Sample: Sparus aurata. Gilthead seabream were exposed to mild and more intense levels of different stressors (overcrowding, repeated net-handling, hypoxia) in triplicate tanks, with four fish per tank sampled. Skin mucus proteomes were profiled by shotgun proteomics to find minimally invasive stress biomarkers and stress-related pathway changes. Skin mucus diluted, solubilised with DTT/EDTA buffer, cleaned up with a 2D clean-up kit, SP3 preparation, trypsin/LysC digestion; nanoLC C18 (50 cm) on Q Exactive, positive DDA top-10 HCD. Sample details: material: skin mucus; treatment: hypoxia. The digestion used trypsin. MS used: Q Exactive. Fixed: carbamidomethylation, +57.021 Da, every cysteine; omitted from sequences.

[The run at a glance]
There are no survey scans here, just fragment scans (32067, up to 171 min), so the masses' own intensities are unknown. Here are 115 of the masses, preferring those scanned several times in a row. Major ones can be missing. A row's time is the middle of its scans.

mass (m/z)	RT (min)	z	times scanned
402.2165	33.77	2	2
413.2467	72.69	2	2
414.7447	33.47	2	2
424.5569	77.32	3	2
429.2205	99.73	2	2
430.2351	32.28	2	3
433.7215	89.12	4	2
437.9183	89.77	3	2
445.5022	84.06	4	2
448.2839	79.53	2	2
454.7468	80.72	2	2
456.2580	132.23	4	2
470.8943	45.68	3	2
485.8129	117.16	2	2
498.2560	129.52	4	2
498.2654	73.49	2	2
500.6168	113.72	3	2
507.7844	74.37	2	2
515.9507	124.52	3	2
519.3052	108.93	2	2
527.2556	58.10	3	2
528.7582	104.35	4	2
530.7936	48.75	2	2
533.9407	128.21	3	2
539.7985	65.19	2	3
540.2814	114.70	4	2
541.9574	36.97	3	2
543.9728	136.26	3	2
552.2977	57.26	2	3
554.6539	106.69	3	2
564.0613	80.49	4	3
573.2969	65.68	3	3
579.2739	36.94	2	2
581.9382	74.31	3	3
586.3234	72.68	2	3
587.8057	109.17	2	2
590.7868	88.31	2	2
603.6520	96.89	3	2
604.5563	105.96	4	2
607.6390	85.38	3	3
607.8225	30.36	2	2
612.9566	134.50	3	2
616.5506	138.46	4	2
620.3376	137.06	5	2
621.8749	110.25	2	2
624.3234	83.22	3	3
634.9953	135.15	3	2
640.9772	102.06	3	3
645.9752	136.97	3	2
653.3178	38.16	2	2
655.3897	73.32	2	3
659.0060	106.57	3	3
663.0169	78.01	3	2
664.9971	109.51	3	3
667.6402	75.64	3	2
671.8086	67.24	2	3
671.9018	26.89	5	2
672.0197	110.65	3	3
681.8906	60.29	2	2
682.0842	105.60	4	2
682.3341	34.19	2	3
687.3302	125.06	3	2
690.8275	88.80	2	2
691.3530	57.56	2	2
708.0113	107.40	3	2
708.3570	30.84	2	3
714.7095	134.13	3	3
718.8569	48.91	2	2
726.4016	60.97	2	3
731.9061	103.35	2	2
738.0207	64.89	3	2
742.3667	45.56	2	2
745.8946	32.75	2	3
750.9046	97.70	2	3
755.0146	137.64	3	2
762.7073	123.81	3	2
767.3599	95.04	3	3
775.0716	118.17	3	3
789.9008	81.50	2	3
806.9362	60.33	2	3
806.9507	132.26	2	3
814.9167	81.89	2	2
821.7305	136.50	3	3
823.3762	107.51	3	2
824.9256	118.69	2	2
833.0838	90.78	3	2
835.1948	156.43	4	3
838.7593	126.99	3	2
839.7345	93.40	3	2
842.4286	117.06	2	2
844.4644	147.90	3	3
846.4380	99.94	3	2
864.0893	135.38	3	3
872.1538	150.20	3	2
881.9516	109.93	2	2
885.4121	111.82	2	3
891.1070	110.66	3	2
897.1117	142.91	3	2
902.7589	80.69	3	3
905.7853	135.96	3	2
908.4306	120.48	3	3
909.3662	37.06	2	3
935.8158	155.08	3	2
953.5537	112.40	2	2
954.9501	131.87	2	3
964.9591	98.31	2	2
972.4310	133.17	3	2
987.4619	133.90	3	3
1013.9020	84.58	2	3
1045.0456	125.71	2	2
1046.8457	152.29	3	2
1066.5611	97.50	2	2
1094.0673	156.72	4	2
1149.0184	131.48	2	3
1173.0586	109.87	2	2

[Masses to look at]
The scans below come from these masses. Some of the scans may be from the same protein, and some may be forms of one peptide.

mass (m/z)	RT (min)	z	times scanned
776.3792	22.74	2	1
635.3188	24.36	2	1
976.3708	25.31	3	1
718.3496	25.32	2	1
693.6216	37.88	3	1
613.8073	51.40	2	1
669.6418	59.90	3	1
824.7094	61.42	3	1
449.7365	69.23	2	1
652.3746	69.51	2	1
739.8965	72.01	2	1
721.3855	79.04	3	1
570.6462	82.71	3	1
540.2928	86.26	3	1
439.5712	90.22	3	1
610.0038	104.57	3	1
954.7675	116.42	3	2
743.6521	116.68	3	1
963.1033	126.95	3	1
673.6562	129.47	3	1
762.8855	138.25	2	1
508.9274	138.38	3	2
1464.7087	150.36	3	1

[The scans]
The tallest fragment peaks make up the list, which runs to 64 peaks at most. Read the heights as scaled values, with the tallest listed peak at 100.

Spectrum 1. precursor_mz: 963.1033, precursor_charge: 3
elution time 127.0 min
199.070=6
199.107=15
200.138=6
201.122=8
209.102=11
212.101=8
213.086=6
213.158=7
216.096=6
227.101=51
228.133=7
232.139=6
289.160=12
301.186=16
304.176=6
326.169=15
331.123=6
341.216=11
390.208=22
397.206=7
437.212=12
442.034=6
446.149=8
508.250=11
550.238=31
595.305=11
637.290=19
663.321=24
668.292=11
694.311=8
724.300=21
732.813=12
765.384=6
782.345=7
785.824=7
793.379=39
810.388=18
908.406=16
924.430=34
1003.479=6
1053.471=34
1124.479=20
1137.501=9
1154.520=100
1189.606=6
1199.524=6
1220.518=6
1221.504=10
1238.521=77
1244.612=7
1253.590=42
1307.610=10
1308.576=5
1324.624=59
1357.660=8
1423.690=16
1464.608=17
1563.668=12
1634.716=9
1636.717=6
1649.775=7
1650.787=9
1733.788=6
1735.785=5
Peaks accounted for:
199.107,internal PE-CO
201.122,internal VT
209.102,b2
212.101,internal NP
216.096,internal TGG
227.101,internal PE
232.139,y2
289.160,y3
304.176,b3-H2O
326.169,internal PEV
331.123,internal TDN
390.208,y4
397.206,internal PEVA
437.212,b4
446.149,internal DTDN
508.250,b5
550.238,y5
637.290,b6
663.321,y6
668.292,b13++
694.311,b7
724.300,b14-NH3++
732.813,b14++
765.384,a8
782.345,b15++
793.379,b8
810.388,y7
908.406,b9
924.430,y8
1053.471,y9
1124.479,b11
1137.501,y10-NH3
1154.520,y10
1220.518,b12-H2O
1221.504,b12-NH3
1238.521,b12
1253.590,y11
1324.624,y12
1423.690,y13
1464.608,b14
1634.716,b16
1649.775,y15
1650.787,y15 13C
1733.788,b17
Peptide candidates:
1) HALDAEGVDTDNPEVAVTENFLCTGGR, 90%

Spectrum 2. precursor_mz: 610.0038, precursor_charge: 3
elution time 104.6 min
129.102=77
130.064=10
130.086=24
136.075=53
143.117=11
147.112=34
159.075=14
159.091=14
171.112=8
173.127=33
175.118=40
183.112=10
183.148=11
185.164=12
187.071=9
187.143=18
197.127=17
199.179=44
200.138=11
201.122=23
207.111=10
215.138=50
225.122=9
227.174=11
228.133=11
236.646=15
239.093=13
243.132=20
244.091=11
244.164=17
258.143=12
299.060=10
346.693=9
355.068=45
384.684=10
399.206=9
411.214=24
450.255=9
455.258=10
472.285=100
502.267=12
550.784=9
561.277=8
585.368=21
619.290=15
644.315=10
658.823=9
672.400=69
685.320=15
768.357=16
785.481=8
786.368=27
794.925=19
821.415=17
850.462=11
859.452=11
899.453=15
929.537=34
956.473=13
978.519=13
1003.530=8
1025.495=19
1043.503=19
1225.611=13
Peaks accounted for:
159.075,a2
175.118,y1
187.071,b2
228.133,y4-NH3++
236.646,y4++
258.143,internal LGS
384.684,b7-H2O++
455.258,y4-NH3
472.285,y4
585.368,y5
672.400,y6
685.320,b6
768.357,b7-H2O
785.481,y7
786.368,b7
899.453,b8
929.537,y9
956.473,b9
1025.495,b10-H2O
1043.503,b10
1225.611,b12-H2O
Peptide candidates:
1) DADRVQTLGSLSIPLSR, 99%

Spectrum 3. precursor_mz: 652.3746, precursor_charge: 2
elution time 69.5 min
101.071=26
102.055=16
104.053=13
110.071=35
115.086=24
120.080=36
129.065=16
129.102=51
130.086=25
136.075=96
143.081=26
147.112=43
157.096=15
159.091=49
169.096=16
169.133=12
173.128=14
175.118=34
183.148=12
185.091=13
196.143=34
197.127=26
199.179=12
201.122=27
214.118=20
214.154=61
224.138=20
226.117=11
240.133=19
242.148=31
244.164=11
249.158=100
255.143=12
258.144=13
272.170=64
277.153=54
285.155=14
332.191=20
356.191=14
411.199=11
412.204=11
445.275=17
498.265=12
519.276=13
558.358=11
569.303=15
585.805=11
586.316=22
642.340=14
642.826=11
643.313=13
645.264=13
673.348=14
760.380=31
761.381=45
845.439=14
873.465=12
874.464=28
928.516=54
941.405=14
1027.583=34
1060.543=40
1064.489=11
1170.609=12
Peaks accounted for:
101.071,imm. Q
129.102,y1-H2O
130.086,y1-NH3
136.075,imm. Y
147.112,y1
214.118,internal VGG
249.158,a2
258.144,y2-NH3
277.153,b2
332.191,y3
445.275,y4
558.358,y5
928.516,y10
1027.583,y11
Peptide candidates:
1) LYVGGNAALIGQK, 99%

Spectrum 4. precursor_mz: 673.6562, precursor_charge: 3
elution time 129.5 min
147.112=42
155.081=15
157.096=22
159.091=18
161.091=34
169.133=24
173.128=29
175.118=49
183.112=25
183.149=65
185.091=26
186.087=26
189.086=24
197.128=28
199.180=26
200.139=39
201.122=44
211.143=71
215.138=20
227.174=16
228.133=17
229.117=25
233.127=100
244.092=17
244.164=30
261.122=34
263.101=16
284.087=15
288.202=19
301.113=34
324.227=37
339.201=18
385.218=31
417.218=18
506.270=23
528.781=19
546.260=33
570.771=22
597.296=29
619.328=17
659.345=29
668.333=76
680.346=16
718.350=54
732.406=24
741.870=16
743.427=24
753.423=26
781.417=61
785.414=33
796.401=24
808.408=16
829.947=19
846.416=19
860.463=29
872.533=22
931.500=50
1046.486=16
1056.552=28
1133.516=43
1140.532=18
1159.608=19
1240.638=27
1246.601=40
Peaks accounted for:
175.118,y1
244.092,b2
417.218,y4
546.260,y5
570.771,y10++
659.345,y6
796.401,y7
1140.532,y10
Peptide candidates:
1) QDFFDLLSEQHIEGGQR, 90%
Probable second peptide in the scan: RLDPDAIPSPIQVIEDDK (3+), giving y1 147.112, b3 385.218, b5 597.296, b6 668.333, b7 781.417, y7 846.416, y9 1056.552, y11 1240.638

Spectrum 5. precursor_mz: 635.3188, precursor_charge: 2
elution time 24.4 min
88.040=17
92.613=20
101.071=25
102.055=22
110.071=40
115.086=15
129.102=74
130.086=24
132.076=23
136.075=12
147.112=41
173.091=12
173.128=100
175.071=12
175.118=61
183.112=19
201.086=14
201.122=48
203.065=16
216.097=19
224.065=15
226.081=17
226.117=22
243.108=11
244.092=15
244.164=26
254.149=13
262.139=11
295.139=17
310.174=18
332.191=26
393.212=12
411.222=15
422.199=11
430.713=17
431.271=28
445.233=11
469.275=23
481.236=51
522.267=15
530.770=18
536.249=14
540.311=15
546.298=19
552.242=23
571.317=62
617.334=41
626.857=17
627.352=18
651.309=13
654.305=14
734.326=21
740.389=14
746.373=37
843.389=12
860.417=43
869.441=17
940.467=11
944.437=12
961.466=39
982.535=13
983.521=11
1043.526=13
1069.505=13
Peaks accounted for:
101.071,imm. Q
102.055,imm. E
129.102,y1-H2O
130.086,y1-NH3
147.112,y1
173.128,a2
183.112,b2-H2O
201.122,b2
244.164,y2
469.275,y4
540.311,y5
740.389,y7
940.467,y9
1069.505,y10
Peptide candidates:
1) TVEAEAEAPQPK, 99%

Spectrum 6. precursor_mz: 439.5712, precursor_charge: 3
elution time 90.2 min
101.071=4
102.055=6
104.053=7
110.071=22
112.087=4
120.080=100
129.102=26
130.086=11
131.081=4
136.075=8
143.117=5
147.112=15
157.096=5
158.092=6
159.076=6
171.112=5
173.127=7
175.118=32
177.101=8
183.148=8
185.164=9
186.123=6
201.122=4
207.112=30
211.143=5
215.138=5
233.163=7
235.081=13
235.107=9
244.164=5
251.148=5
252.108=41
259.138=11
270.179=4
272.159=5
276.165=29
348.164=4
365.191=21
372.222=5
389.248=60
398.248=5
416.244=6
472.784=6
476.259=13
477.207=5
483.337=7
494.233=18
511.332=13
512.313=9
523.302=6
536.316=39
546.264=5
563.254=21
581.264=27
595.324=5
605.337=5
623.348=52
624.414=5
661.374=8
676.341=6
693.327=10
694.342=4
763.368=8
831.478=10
Peaks accounted for:
102.055,imm. E
110.071,imm. H
112.087,imm. R-NH3
120.080,imm. F
158.092,y1-NH3
173.127,internal SL-CO
175.118,y1
186.123,y3-H2O++
201.122,internal SL
207.112,internal SF-CO
215.138,internal LT
235.081,b2-NH3
235.107,internal SF
251.148,internal HL
252.108,b2
259.138,y2-NH3
276.165,y2
348.164,b3-NH3
365.191,b3
372.222,y3-NH3
389.248,y3
477.207,b4-NH3
494.233,b4
536.316,y4
563.254,b5-H2O
581.264,b5
605.337,y5-H2O
623.348,y5
676.341,b6-H2O
694.342,b6
763.368,b7-H2O
Peptide candidates:
1) NHLESLSFLTR, 99%

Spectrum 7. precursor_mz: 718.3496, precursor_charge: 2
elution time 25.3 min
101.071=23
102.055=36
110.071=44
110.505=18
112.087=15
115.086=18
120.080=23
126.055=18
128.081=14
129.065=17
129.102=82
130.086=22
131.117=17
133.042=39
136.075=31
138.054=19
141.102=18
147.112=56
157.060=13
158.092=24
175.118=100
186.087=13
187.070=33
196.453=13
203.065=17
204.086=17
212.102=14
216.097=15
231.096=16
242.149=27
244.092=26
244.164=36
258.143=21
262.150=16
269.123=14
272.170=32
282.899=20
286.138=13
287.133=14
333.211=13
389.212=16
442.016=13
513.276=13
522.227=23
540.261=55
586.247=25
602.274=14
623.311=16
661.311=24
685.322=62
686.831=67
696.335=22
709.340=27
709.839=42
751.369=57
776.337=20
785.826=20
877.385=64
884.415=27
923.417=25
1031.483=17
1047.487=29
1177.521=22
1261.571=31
Peaks accounted for:
101.071,imm. Q
102.055,imm. E
112.087,imm. R-NH3
120.080,imm. F
158.092,y1-NH3
175.118,y1
242.149,b2
287.133,y2-NH3
513.276,b4
540.261,y9++
623.311,y5
685.322,b6
709.340,precursor-H2O++
709.839,precursor-NH3++
751.369,y6
884.415,b8
923.417,y8
1031.483,b9
1177.521,y10-NH3
1261.571,b11
Peptide candidates:
1) IQDRGDQAFTER, 99%

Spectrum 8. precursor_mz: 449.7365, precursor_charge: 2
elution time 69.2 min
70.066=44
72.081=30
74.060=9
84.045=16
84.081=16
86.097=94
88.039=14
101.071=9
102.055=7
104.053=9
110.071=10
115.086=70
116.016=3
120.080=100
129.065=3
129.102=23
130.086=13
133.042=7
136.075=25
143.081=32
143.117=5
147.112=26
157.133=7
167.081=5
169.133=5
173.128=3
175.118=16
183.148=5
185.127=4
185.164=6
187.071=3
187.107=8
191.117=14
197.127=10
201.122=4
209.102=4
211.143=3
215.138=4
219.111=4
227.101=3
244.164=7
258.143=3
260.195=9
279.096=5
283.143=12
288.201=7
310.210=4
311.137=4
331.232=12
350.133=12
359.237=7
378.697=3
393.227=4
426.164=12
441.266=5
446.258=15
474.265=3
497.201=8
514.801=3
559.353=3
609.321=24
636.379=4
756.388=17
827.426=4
Peaks accounted for:
84.081,imm. K-NH3
86.097,imm. L/I
88.039,imm. D
115.086,a2
120.080,imm. F
129.102,y1-H2O
130.086,y1-NH3
136.075,imm. Y
143.081,b2
147.112,y1
157.133,internal AL-CO
185.127,internal AL
187.071,internal DA
191.117,internal AF-CO
219.111,internal AF
260.195,y2
279.096,internal YD
283.143,internal FY-CO
311.137,internal FY
331.232,y3
350.133,internal YDA
378.697,y6++
426.164,internal FYD
446.258,y4
497.201,internal AFYD
609.321,y5
756.388,y6
827.426,y7
Peptide candidates:
1) AAFYDALK, 99%

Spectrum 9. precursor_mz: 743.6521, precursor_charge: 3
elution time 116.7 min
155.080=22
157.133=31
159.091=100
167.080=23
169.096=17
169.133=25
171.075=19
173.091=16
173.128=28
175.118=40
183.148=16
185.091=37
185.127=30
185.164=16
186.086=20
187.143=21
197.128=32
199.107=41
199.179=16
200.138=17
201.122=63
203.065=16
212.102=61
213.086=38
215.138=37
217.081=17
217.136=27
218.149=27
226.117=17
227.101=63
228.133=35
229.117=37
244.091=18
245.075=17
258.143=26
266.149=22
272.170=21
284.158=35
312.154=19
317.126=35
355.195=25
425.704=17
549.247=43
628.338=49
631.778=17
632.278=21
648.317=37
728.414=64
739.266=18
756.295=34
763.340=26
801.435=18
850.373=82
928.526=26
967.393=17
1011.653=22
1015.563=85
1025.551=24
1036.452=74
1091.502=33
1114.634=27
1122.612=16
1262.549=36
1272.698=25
Peaks accounted for:
159.091,imm. W
200.138,y2-H2O
201.122,y2-NH3
218.149,y2
317.126,b3
549.247,y5
631.778,y11++
632.278,y11++ 13C
648.317,y6
739.266,b6-NH3
756.295,b6
763.340,y7
850.373,y8
967.393,b8
1036.452,y9
1262.549,y11
Peptide candidates:
1) MGQYEFPNPEWSDVSEDAK, 99%

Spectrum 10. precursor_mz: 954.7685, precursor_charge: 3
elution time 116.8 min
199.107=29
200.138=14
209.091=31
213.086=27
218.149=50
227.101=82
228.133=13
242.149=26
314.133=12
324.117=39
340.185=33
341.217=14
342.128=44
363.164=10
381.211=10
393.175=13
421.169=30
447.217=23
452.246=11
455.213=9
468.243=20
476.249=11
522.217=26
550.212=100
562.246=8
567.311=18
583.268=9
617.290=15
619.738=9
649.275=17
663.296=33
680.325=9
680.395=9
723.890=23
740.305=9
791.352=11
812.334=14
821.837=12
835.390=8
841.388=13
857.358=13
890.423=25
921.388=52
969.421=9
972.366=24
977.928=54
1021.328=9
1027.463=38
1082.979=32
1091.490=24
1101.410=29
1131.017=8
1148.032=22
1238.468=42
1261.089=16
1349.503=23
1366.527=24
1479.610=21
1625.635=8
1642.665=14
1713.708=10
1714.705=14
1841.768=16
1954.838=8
Peaks accounted for:
199.107,a2
200.138,y2-H2O
209.091,b2-H2O
213.086,internal PD
218.149,y2
227.101,b2
228.133,internal QV
242.149,internal LQ
314.133,a3
324.117,b3-H2O
340.185,internal PEL
341.217,internal LQV
342.128,b3
363.164,internal GAAY
421.169,b4-H2O
447.217,y4
455.213,internal DPEL
468.243,internal PELQ
476.249,internal AYIQ
550.212,b5-H2O
562.246,y5
567.311,internal PELQV
619.738,y10++
649.275,y6
663.296,b6-H2O
680.325,internal PDPELQ
680.395,internal PELQVL
740.305,y12++
791.352,b7-H2O
812.334,y7
821.837,y13++
857.358,y14++
890.423,b8-H2O
921.388,y16++
969.421,y17-NH3++
972.366,y8
977.928,y17++
1027.463,y18++
1082.979,y19-NH3++
1091.490,y19++
1101.410,y9
1148.032,y20++
1238.468,y10
1261.089,y22++
1349.503,y11-NH3
1366.527,y11
1479.610,y12
1625.635,y13-NH3
1642.665,y13
1713.708,y14
1714.705,y14 13C
1841.768,y16
1954.838,y17
Peptide candidates:
1) EPDPELQVLGAAYIQHECYSDNDAK, 99%

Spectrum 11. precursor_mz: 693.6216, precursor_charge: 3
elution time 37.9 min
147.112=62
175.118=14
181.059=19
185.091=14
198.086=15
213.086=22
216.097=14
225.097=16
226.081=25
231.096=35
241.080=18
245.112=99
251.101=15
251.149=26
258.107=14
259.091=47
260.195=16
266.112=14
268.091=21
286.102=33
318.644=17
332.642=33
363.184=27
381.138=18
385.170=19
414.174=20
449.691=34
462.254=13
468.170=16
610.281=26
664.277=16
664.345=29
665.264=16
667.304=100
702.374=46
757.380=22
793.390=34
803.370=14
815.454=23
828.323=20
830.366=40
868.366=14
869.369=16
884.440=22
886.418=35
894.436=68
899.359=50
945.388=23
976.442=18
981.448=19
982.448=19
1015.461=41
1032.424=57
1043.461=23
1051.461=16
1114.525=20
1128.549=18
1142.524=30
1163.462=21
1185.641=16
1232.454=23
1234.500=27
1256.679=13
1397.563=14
Peaks accounted for:
147.112,y1
198.086,internal GSA-H2O
216.097,internal GSA
225.097,b2-H2O
226.081,b2-NH3
332.642,b7-H2O++
414.174,b8-H2O++
449.691,b9-H2O++
610.281,y6
664.277,b7-H2O
665.264,b7-NH3
667.304,y7
828.323,b8-NH3
830.366,y8
899.359,b9-NH3
945.388,y9
1032.424,y10
1163.462,y11
1232.454,b12-NH3
1234.500,y12
1397.563,y13
Peptide candidates:
1) QNGSASHYAMSDYGGSSTMK, 90%

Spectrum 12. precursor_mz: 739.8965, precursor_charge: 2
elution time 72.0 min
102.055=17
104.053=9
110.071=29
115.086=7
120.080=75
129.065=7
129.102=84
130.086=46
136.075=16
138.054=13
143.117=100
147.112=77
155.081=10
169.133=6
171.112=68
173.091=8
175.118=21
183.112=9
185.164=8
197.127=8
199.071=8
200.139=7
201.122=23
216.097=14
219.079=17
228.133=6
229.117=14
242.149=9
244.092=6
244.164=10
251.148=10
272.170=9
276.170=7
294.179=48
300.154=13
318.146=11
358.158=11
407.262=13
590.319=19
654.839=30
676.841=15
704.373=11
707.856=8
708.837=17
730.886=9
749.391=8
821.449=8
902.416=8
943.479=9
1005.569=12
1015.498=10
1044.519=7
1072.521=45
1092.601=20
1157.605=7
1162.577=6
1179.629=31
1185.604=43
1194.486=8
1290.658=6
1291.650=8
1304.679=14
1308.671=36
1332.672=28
Peaks accounted for:
102.055,imm. E
120.080,imm. F
129.102,y1-H2O
130.086,y1-NH3
143.117,a2
147.112,y1
171.112,b2
201.122,internal VE-CO
229.117,internal VE
276.170,y2-H2O
294.179,y2
300.154,b3
407.262,y3
590.319,y10++
654.839,y11++
704.373,y12++
730.886,precursor-H2O++
821.449,y6
943.479,b9
1005.569,y8
1044.519,a10
1072.521,b10
1092.601,y9
1157.605,a11
1179.629,y10
1185.604,b11
1290.658,y11-H2O
1291.650,y11-NH3
1304.679,a12
1308.671,y11
1332.672,b12
Peptide candidates:
1) AVESSALREELFK, 99%

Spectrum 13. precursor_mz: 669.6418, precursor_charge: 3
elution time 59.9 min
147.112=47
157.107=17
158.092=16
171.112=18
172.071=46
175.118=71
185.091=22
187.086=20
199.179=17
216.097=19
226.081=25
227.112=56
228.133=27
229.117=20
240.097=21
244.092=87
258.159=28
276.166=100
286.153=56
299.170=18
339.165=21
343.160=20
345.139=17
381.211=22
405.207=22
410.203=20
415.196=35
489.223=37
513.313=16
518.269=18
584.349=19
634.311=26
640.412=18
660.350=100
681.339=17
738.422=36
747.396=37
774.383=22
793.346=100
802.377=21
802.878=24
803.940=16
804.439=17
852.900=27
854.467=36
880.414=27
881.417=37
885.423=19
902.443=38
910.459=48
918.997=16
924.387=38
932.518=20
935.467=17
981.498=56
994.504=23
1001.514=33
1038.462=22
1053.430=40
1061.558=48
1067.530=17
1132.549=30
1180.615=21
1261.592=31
Peaks accounted for:
147.112,y1
172.071,b3
381.211,y3
518.269,y4
774.383,y6
802.377,y14++
802.878,y14++ 13C
852.900,y15++
885.423,y7-NH3
902.443,y7
1001.514,y8
1132.549,y9
1261.592,y10
Peptide candidates:
1) GGGMTGGEVEMVQQQHSFK, 99%

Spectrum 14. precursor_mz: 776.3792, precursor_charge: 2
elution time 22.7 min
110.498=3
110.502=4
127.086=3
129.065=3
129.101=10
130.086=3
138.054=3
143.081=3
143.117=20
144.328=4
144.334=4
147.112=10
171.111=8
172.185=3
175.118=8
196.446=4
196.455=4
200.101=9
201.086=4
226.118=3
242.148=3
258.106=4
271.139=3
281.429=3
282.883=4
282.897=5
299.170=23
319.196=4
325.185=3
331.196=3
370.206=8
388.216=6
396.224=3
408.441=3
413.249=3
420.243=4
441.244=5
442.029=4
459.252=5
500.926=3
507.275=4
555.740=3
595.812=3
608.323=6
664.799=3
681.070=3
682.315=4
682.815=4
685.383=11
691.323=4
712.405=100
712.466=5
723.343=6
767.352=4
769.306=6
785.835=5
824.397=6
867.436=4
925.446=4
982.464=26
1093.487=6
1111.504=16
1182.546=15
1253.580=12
Peaks accounted for:
129.101,y1-H2O
130.086,y1-NH3
143.081,internal AA
143.117,a2
147.112,y1
171.111,b2
200.101,internal QA
201.086,internal AE
242.148,internal IQ
258.106,internal AEG
271.139,internal QAA
299.170,b3
319.196,y3
370.206,b4
413.249,a5
420.243,y4
441.244,b5
507.275,y5
608.323,y6
682.315,y14-H2O++
682.815,y14-NH3++
691.323,y14++
723.343,y7
824.397,y8
925.446,y9
982.464,y10
1093.487,y11-H2O
1111.504,y11
1182.546,y12
1253.580,y13
Peptide candidates:
1) GIQAAEGTTDTSTTAK, 99%

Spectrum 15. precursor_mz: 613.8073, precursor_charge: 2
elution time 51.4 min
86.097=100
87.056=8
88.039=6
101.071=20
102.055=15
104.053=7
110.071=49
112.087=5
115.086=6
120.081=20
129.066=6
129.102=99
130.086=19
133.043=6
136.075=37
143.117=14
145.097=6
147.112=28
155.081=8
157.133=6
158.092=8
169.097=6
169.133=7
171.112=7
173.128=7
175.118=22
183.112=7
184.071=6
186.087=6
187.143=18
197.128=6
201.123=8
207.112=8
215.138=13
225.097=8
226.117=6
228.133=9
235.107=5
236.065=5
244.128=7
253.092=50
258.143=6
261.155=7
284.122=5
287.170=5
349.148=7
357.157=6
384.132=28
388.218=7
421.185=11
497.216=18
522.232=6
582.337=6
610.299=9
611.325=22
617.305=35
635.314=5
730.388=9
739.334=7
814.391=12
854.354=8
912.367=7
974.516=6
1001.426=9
Peaks accounted for:
86.097,imm. L/I
87.056,imm. N
88.039,a1
104.053,imm. M
110.071,imm. H
129.102,y1-H2O
130.086,y1-NH3
133.043,imm. C(cam)
147.112,y1
169.133,internal PV-CO
197.128,internal PV
225.097,a2
244.128,y2-NH3
253.092,b2
261.155,y2
357.157,internal PVC
384.132,b3
421.185,y3
497.216,b4
610.299,b5
617.305,y5
730.388,y6
974.516,y8
Peptide candidates:
1) DHMLIPVCNK, 99%

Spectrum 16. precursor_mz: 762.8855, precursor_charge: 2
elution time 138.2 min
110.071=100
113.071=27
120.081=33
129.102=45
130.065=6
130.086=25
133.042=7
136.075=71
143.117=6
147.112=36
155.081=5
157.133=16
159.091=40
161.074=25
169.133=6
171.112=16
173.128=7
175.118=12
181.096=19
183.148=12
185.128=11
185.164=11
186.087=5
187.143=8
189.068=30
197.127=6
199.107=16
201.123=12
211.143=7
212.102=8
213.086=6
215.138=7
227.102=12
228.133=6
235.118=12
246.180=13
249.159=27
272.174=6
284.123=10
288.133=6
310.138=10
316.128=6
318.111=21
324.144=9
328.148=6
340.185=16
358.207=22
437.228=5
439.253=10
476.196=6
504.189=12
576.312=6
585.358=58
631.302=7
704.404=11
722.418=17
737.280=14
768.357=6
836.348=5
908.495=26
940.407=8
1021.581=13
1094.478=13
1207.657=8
Peaks accounted for:
110.071,imm. H
129.102,y1-H2O
130.086,y1-NH3
147.112,y1
159.091,imm. W
161.074,a2
189.068,b2
199.107,internal PE-CO
227.102,internal PE
235.118,internal HP
246.180,y2
288.133,internal EW-CO
316.128,internal EW
318.111,b3
324.144,internal WH
340.185,internal PEI
437.228,internal LWH
439.253,internal PEIV
476.196,a4
504.189,b4
585.358,y5
704.404,y6-H2O
722.418,y6
908.495,y7
940.407,b7
1021.581,y8
1207.657,y9
Peptide candidates:
1) GMEWLWHPEIVK, 99%

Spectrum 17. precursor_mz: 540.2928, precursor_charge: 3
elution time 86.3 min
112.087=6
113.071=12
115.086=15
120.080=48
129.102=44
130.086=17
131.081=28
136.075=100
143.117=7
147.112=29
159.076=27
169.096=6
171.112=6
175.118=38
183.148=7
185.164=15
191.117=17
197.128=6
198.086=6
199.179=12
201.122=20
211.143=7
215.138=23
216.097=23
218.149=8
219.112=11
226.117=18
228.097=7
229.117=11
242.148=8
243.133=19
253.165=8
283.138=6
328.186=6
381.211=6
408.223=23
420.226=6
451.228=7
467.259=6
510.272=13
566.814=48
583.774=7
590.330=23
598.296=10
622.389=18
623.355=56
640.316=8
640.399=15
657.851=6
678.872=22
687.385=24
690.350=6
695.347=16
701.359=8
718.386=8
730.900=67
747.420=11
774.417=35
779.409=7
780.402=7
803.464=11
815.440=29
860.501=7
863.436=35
Peaks accounted for:
112.087,imm. R-NH3
120.080,imm. F
131.081,a2
159.076,b2
169.096,internal PA
175.118,y1
198.086,internal SQ-H2O
216.097,internal SQ
226.117,y3++
228.097,b3-H2O
242.148,internal QI
451.228,y3
510.272,y8++
566.814,y9++
598.296,y4
623.355,y10++
678.872,y11-NH3++
687.385,y11++
695.347,y5
730.900,y12++
774.417,y13++
863.436,y7
Peptide candidates:
1) ASSQIIRPAPFFER, 99%
Probable second peptide in the scan: KLSPITYPQGLAMAK (3+), giving y1 147.112, y2 218.149, y4 420.226, y6 590.330, b6 640.399, y7 718.386, b7 803.464, y8 815.440

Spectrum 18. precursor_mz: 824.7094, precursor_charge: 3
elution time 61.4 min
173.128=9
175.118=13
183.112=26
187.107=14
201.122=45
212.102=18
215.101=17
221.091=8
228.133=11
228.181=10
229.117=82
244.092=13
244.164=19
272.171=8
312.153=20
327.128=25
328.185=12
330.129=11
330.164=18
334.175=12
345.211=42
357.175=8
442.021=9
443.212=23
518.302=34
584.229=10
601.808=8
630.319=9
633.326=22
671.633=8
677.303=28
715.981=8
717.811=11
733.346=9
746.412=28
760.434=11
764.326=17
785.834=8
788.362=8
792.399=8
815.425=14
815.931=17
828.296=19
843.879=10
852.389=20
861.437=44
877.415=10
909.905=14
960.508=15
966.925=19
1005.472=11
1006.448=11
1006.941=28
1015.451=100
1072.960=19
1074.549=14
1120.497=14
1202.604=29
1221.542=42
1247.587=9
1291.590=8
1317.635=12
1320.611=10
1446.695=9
Peaks accounted for:
187.107,internal DV-CO
201.122,a2
212.102,internal PN
215.101,internal DV
229.117,b2
244.092,internal DQ
312.153,internal VDP
327.128,internal DPN
328.185,b3
330.129,internal DVD
443.212,b4
518.302,y4
584.229,internal PNDQE
601.808,y11++
633.326,y5
746.412,y6
788.362,y14++
843.879,y15-NH3++
852.389,y15++
861.437,y7
909.905,y16++
960.508,y8
966.925,y17++
1006.448,y18-H2O++
1006.941,y18-NH3++
1015.451,y18++
1072.960,y19++
1074.549,y9
1202.604,y11
1317.635,y12
Peptide candidates:
1) LDVDPNDQEEDGANVDLDSQRK, 99%

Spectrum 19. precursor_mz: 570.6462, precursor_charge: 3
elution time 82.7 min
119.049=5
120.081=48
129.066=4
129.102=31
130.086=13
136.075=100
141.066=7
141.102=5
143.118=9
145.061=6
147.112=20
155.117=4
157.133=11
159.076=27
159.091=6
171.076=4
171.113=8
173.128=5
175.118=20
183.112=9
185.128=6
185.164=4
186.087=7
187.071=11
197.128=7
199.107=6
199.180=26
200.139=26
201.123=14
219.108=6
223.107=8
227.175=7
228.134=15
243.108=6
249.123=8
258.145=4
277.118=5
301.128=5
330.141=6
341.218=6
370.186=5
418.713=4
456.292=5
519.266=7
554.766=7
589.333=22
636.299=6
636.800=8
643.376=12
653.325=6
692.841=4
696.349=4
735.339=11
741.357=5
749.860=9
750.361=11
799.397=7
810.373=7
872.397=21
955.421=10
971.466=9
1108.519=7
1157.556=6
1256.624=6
Peaks accounted for:
120.081,imm. F
129.102,y1-H2O
130.086,y1-NH3
147.112,y1
199.180,a2
227.175,b2
341.218,b3
589.333,y5
1157.556,y10
1256.624,y11
Peptide candidates:
1) IINIVDTNTHPPTFK, 90%

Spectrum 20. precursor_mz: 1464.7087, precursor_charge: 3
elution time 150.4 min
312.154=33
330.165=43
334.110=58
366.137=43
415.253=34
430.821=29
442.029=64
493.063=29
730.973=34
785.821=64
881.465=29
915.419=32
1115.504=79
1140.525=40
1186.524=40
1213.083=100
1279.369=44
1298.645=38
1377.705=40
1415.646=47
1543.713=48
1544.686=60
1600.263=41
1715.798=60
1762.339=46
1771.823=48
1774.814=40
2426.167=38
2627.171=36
Peaks accounted for: none made
Peptide candidates: no confident match

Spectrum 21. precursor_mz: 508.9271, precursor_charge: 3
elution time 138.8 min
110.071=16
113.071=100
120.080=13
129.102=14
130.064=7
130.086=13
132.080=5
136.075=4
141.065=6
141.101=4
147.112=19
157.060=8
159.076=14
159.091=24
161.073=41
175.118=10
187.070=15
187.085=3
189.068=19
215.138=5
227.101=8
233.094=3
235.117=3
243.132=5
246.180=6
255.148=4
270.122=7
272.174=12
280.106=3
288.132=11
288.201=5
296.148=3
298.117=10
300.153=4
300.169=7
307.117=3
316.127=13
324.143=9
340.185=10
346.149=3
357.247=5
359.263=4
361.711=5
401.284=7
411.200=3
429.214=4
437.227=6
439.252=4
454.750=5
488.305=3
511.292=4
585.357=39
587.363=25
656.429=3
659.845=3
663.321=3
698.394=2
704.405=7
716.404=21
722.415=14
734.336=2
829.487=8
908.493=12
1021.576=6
The same neutral mass as scan 16, in a different charge state. Shared peaks include scan 16's b2, y1, y2, y5, y6, y7 and y8.
Peaks accounted for:
110.071,imm. H
129.102,y1-H2O
130.086,y1-NH3
147.112,y1
159.091,imm. W
161.073,a2
189.068,b2
246.180,y2
340.185,internal PEI
359.263,y3
361.711,y6++
411.200,internal EWL-H2O
429.214,internal EWL
437.227,internal LWH
439.252,internal PEIV
454.750,y7++
488.305,y4
511.292,y8++
585.357,y5
659.845,y10-H2O++
704.405,y6-H2O
722.415,y6
908.493,y7
1021.576,y8
Peptide candidates:
1) GMEWLWHPEIVK, 99%

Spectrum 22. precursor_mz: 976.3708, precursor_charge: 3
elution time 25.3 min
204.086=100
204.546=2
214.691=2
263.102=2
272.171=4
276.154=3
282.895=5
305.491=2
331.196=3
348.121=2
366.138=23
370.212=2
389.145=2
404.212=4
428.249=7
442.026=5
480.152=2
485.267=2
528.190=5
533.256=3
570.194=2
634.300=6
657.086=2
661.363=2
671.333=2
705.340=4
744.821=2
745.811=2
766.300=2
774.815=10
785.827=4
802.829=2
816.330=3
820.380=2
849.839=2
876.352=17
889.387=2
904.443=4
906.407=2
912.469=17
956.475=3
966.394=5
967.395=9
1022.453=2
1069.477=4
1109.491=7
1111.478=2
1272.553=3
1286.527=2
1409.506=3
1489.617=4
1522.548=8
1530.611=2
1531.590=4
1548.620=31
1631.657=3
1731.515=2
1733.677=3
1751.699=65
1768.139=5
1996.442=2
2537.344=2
Peaks accounted for:
204.086,HexNAc oxonium
263.102,b2
276.154,y2
366.138,HexHexNAc oxonium
404.212,y3
480.152,b4
528.190,Hex2HexNAc oxonium
533.256,y4
634.300,y5
705.340,y6
774.815,Y0++
876.352,Y1++
889.387,y8-NH3
906.407,y8
1069.477,y9
1286.527,y11
1548.620,Y0
1751.699,Y1
Peptide candidates:
1) FDGCYSN[Glycan:HexNAc2Hex6]ATEQEK, 90%

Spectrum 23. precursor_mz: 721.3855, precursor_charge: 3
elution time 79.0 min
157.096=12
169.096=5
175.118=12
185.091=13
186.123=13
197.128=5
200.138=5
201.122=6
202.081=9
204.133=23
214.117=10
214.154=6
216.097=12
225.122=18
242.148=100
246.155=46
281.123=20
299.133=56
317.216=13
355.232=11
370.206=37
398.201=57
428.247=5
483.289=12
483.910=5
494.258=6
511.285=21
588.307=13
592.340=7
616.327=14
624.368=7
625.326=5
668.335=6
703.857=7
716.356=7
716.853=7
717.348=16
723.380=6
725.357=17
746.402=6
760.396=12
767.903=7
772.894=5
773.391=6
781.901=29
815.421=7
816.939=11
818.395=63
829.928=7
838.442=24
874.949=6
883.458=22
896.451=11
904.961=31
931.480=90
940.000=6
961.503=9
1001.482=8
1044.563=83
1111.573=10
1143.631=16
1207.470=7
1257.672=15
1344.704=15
Peaks accounted for:
175.118,y1
246.155,y2
281.123,internal PSN-H2O
299.133,internal PSN
398.201,internal PSNV
511.285,internal PSNVL
588.307,y5
624.368,internal PSNVLL
717.348,y6
818.395,y7
931.480,y8
1044.563,y9
1143.631,y10
1257.672,y11
1344.704,y12
Peptide candidates:
1) VHQDLKPSNVLLTENLDAR, 99%

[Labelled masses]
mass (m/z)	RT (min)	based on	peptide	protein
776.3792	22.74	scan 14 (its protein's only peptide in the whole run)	GIQAAEGTTDTSTTAK	MAPK7 (rests on one peptide)
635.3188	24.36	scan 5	TVEAEAEAPQPK	ESYT1
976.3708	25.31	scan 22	FDGCYSN[Glycan:HexNAc2Hex6]ATEQEK	NAGA
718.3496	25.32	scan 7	IQDRGDQAFTER	MAPKAPK2
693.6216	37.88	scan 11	QNGSASHYAMSDYGGSSTMK	PKP3
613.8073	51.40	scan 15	DHMLIPVCNK	DDAH1
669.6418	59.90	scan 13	GGGMTGGEVEMVQQQHSFK	PKP3
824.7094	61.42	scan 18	LDVDPNDQEEDGANVDLDSQRK	PSMC3
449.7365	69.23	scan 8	AAFYDALK	Receptor-interacting serine/threonine-protein kinase 3-like (A0A671YB67)
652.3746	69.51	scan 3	LYVGGNAALIGQK	ADPGK
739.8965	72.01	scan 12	AVESSALREELFK	TCERG1
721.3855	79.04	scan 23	VHQDLKPSNVLLTENLDAR	Receptor-interacting serine/threonine-protein kinase 3-like (A0A671YB67)
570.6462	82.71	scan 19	IINIVDTNTHPPTFK	Cadherin 26, tandem duplicate 1 (A0A671W4A9)
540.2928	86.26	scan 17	ASSQIIRPAPFFER	EPB41L3
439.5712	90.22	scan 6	NHLESLSFLTR	C3/C5 convertase (A0A671VIF6)
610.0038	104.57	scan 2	DADRVQTLGSLSIPLSR	ESYT1
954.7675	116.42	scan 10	EPDPELQVLGAAYIQHECYSDNDAK	PKP3
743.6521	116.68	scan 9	MGQYEFPNPEWSDVSEDAK	MAPKAPK2
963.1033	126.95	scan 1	HALDAEGVDTDNPEVAVTENFLCTGGR	C3/C5 convertase (A0A671VIF6)
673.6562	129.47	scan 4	QDFFDLLSEQHIEGGQR	TCERG1
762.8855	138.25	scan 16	GMEWLWHPEIVK	PKP3
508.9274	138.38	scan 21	GMEWLWHPEIVK	PKP3
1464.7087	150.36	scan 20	unknown	-

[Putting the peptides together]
- Scans 1 and 6: 2 peptides of C3/C5 convertase (LOC115594248, A0A671VIF6). These scans cover residues 620-630 and 654-680 of its 765 residues.
- Scans 2 and 5: 2 peptides of Extended synaptotagmin 1 (ESYT1, A0A671Y6R8). These scans cover residues 30-41 and 542-558 of its 1841 residues.
- Scans 4 and 12: 2 peptides of Transcription elongation regulator 1 (TCERG1, A0A671VM59). These scans cover residues 643-659 and 675-687 of its 944 residues.
- Scans 7 and 9: 2 peptides of non-specific serine/threonine protein kinase (MAPKAPK2, A0A671UNR9). These scans cover residues 137-148 and 268-286 of its 389 residues.
- Scans 8 and 23: 2 peptides of Receptor-interacting serine/threonine-protein kinase 3-like (LOC115586810, A0A671YB67). These scans cover residues 137-155 and 525-532 of its 545 residues.
- Scans 10, 11, 13, 16 and 21: 4 peptides of Plakophilin 3a (PKP3, A0A671U3G5). These scans cover residues 64-83, 247-265, 381-405 and 647-658 of its 849 residues.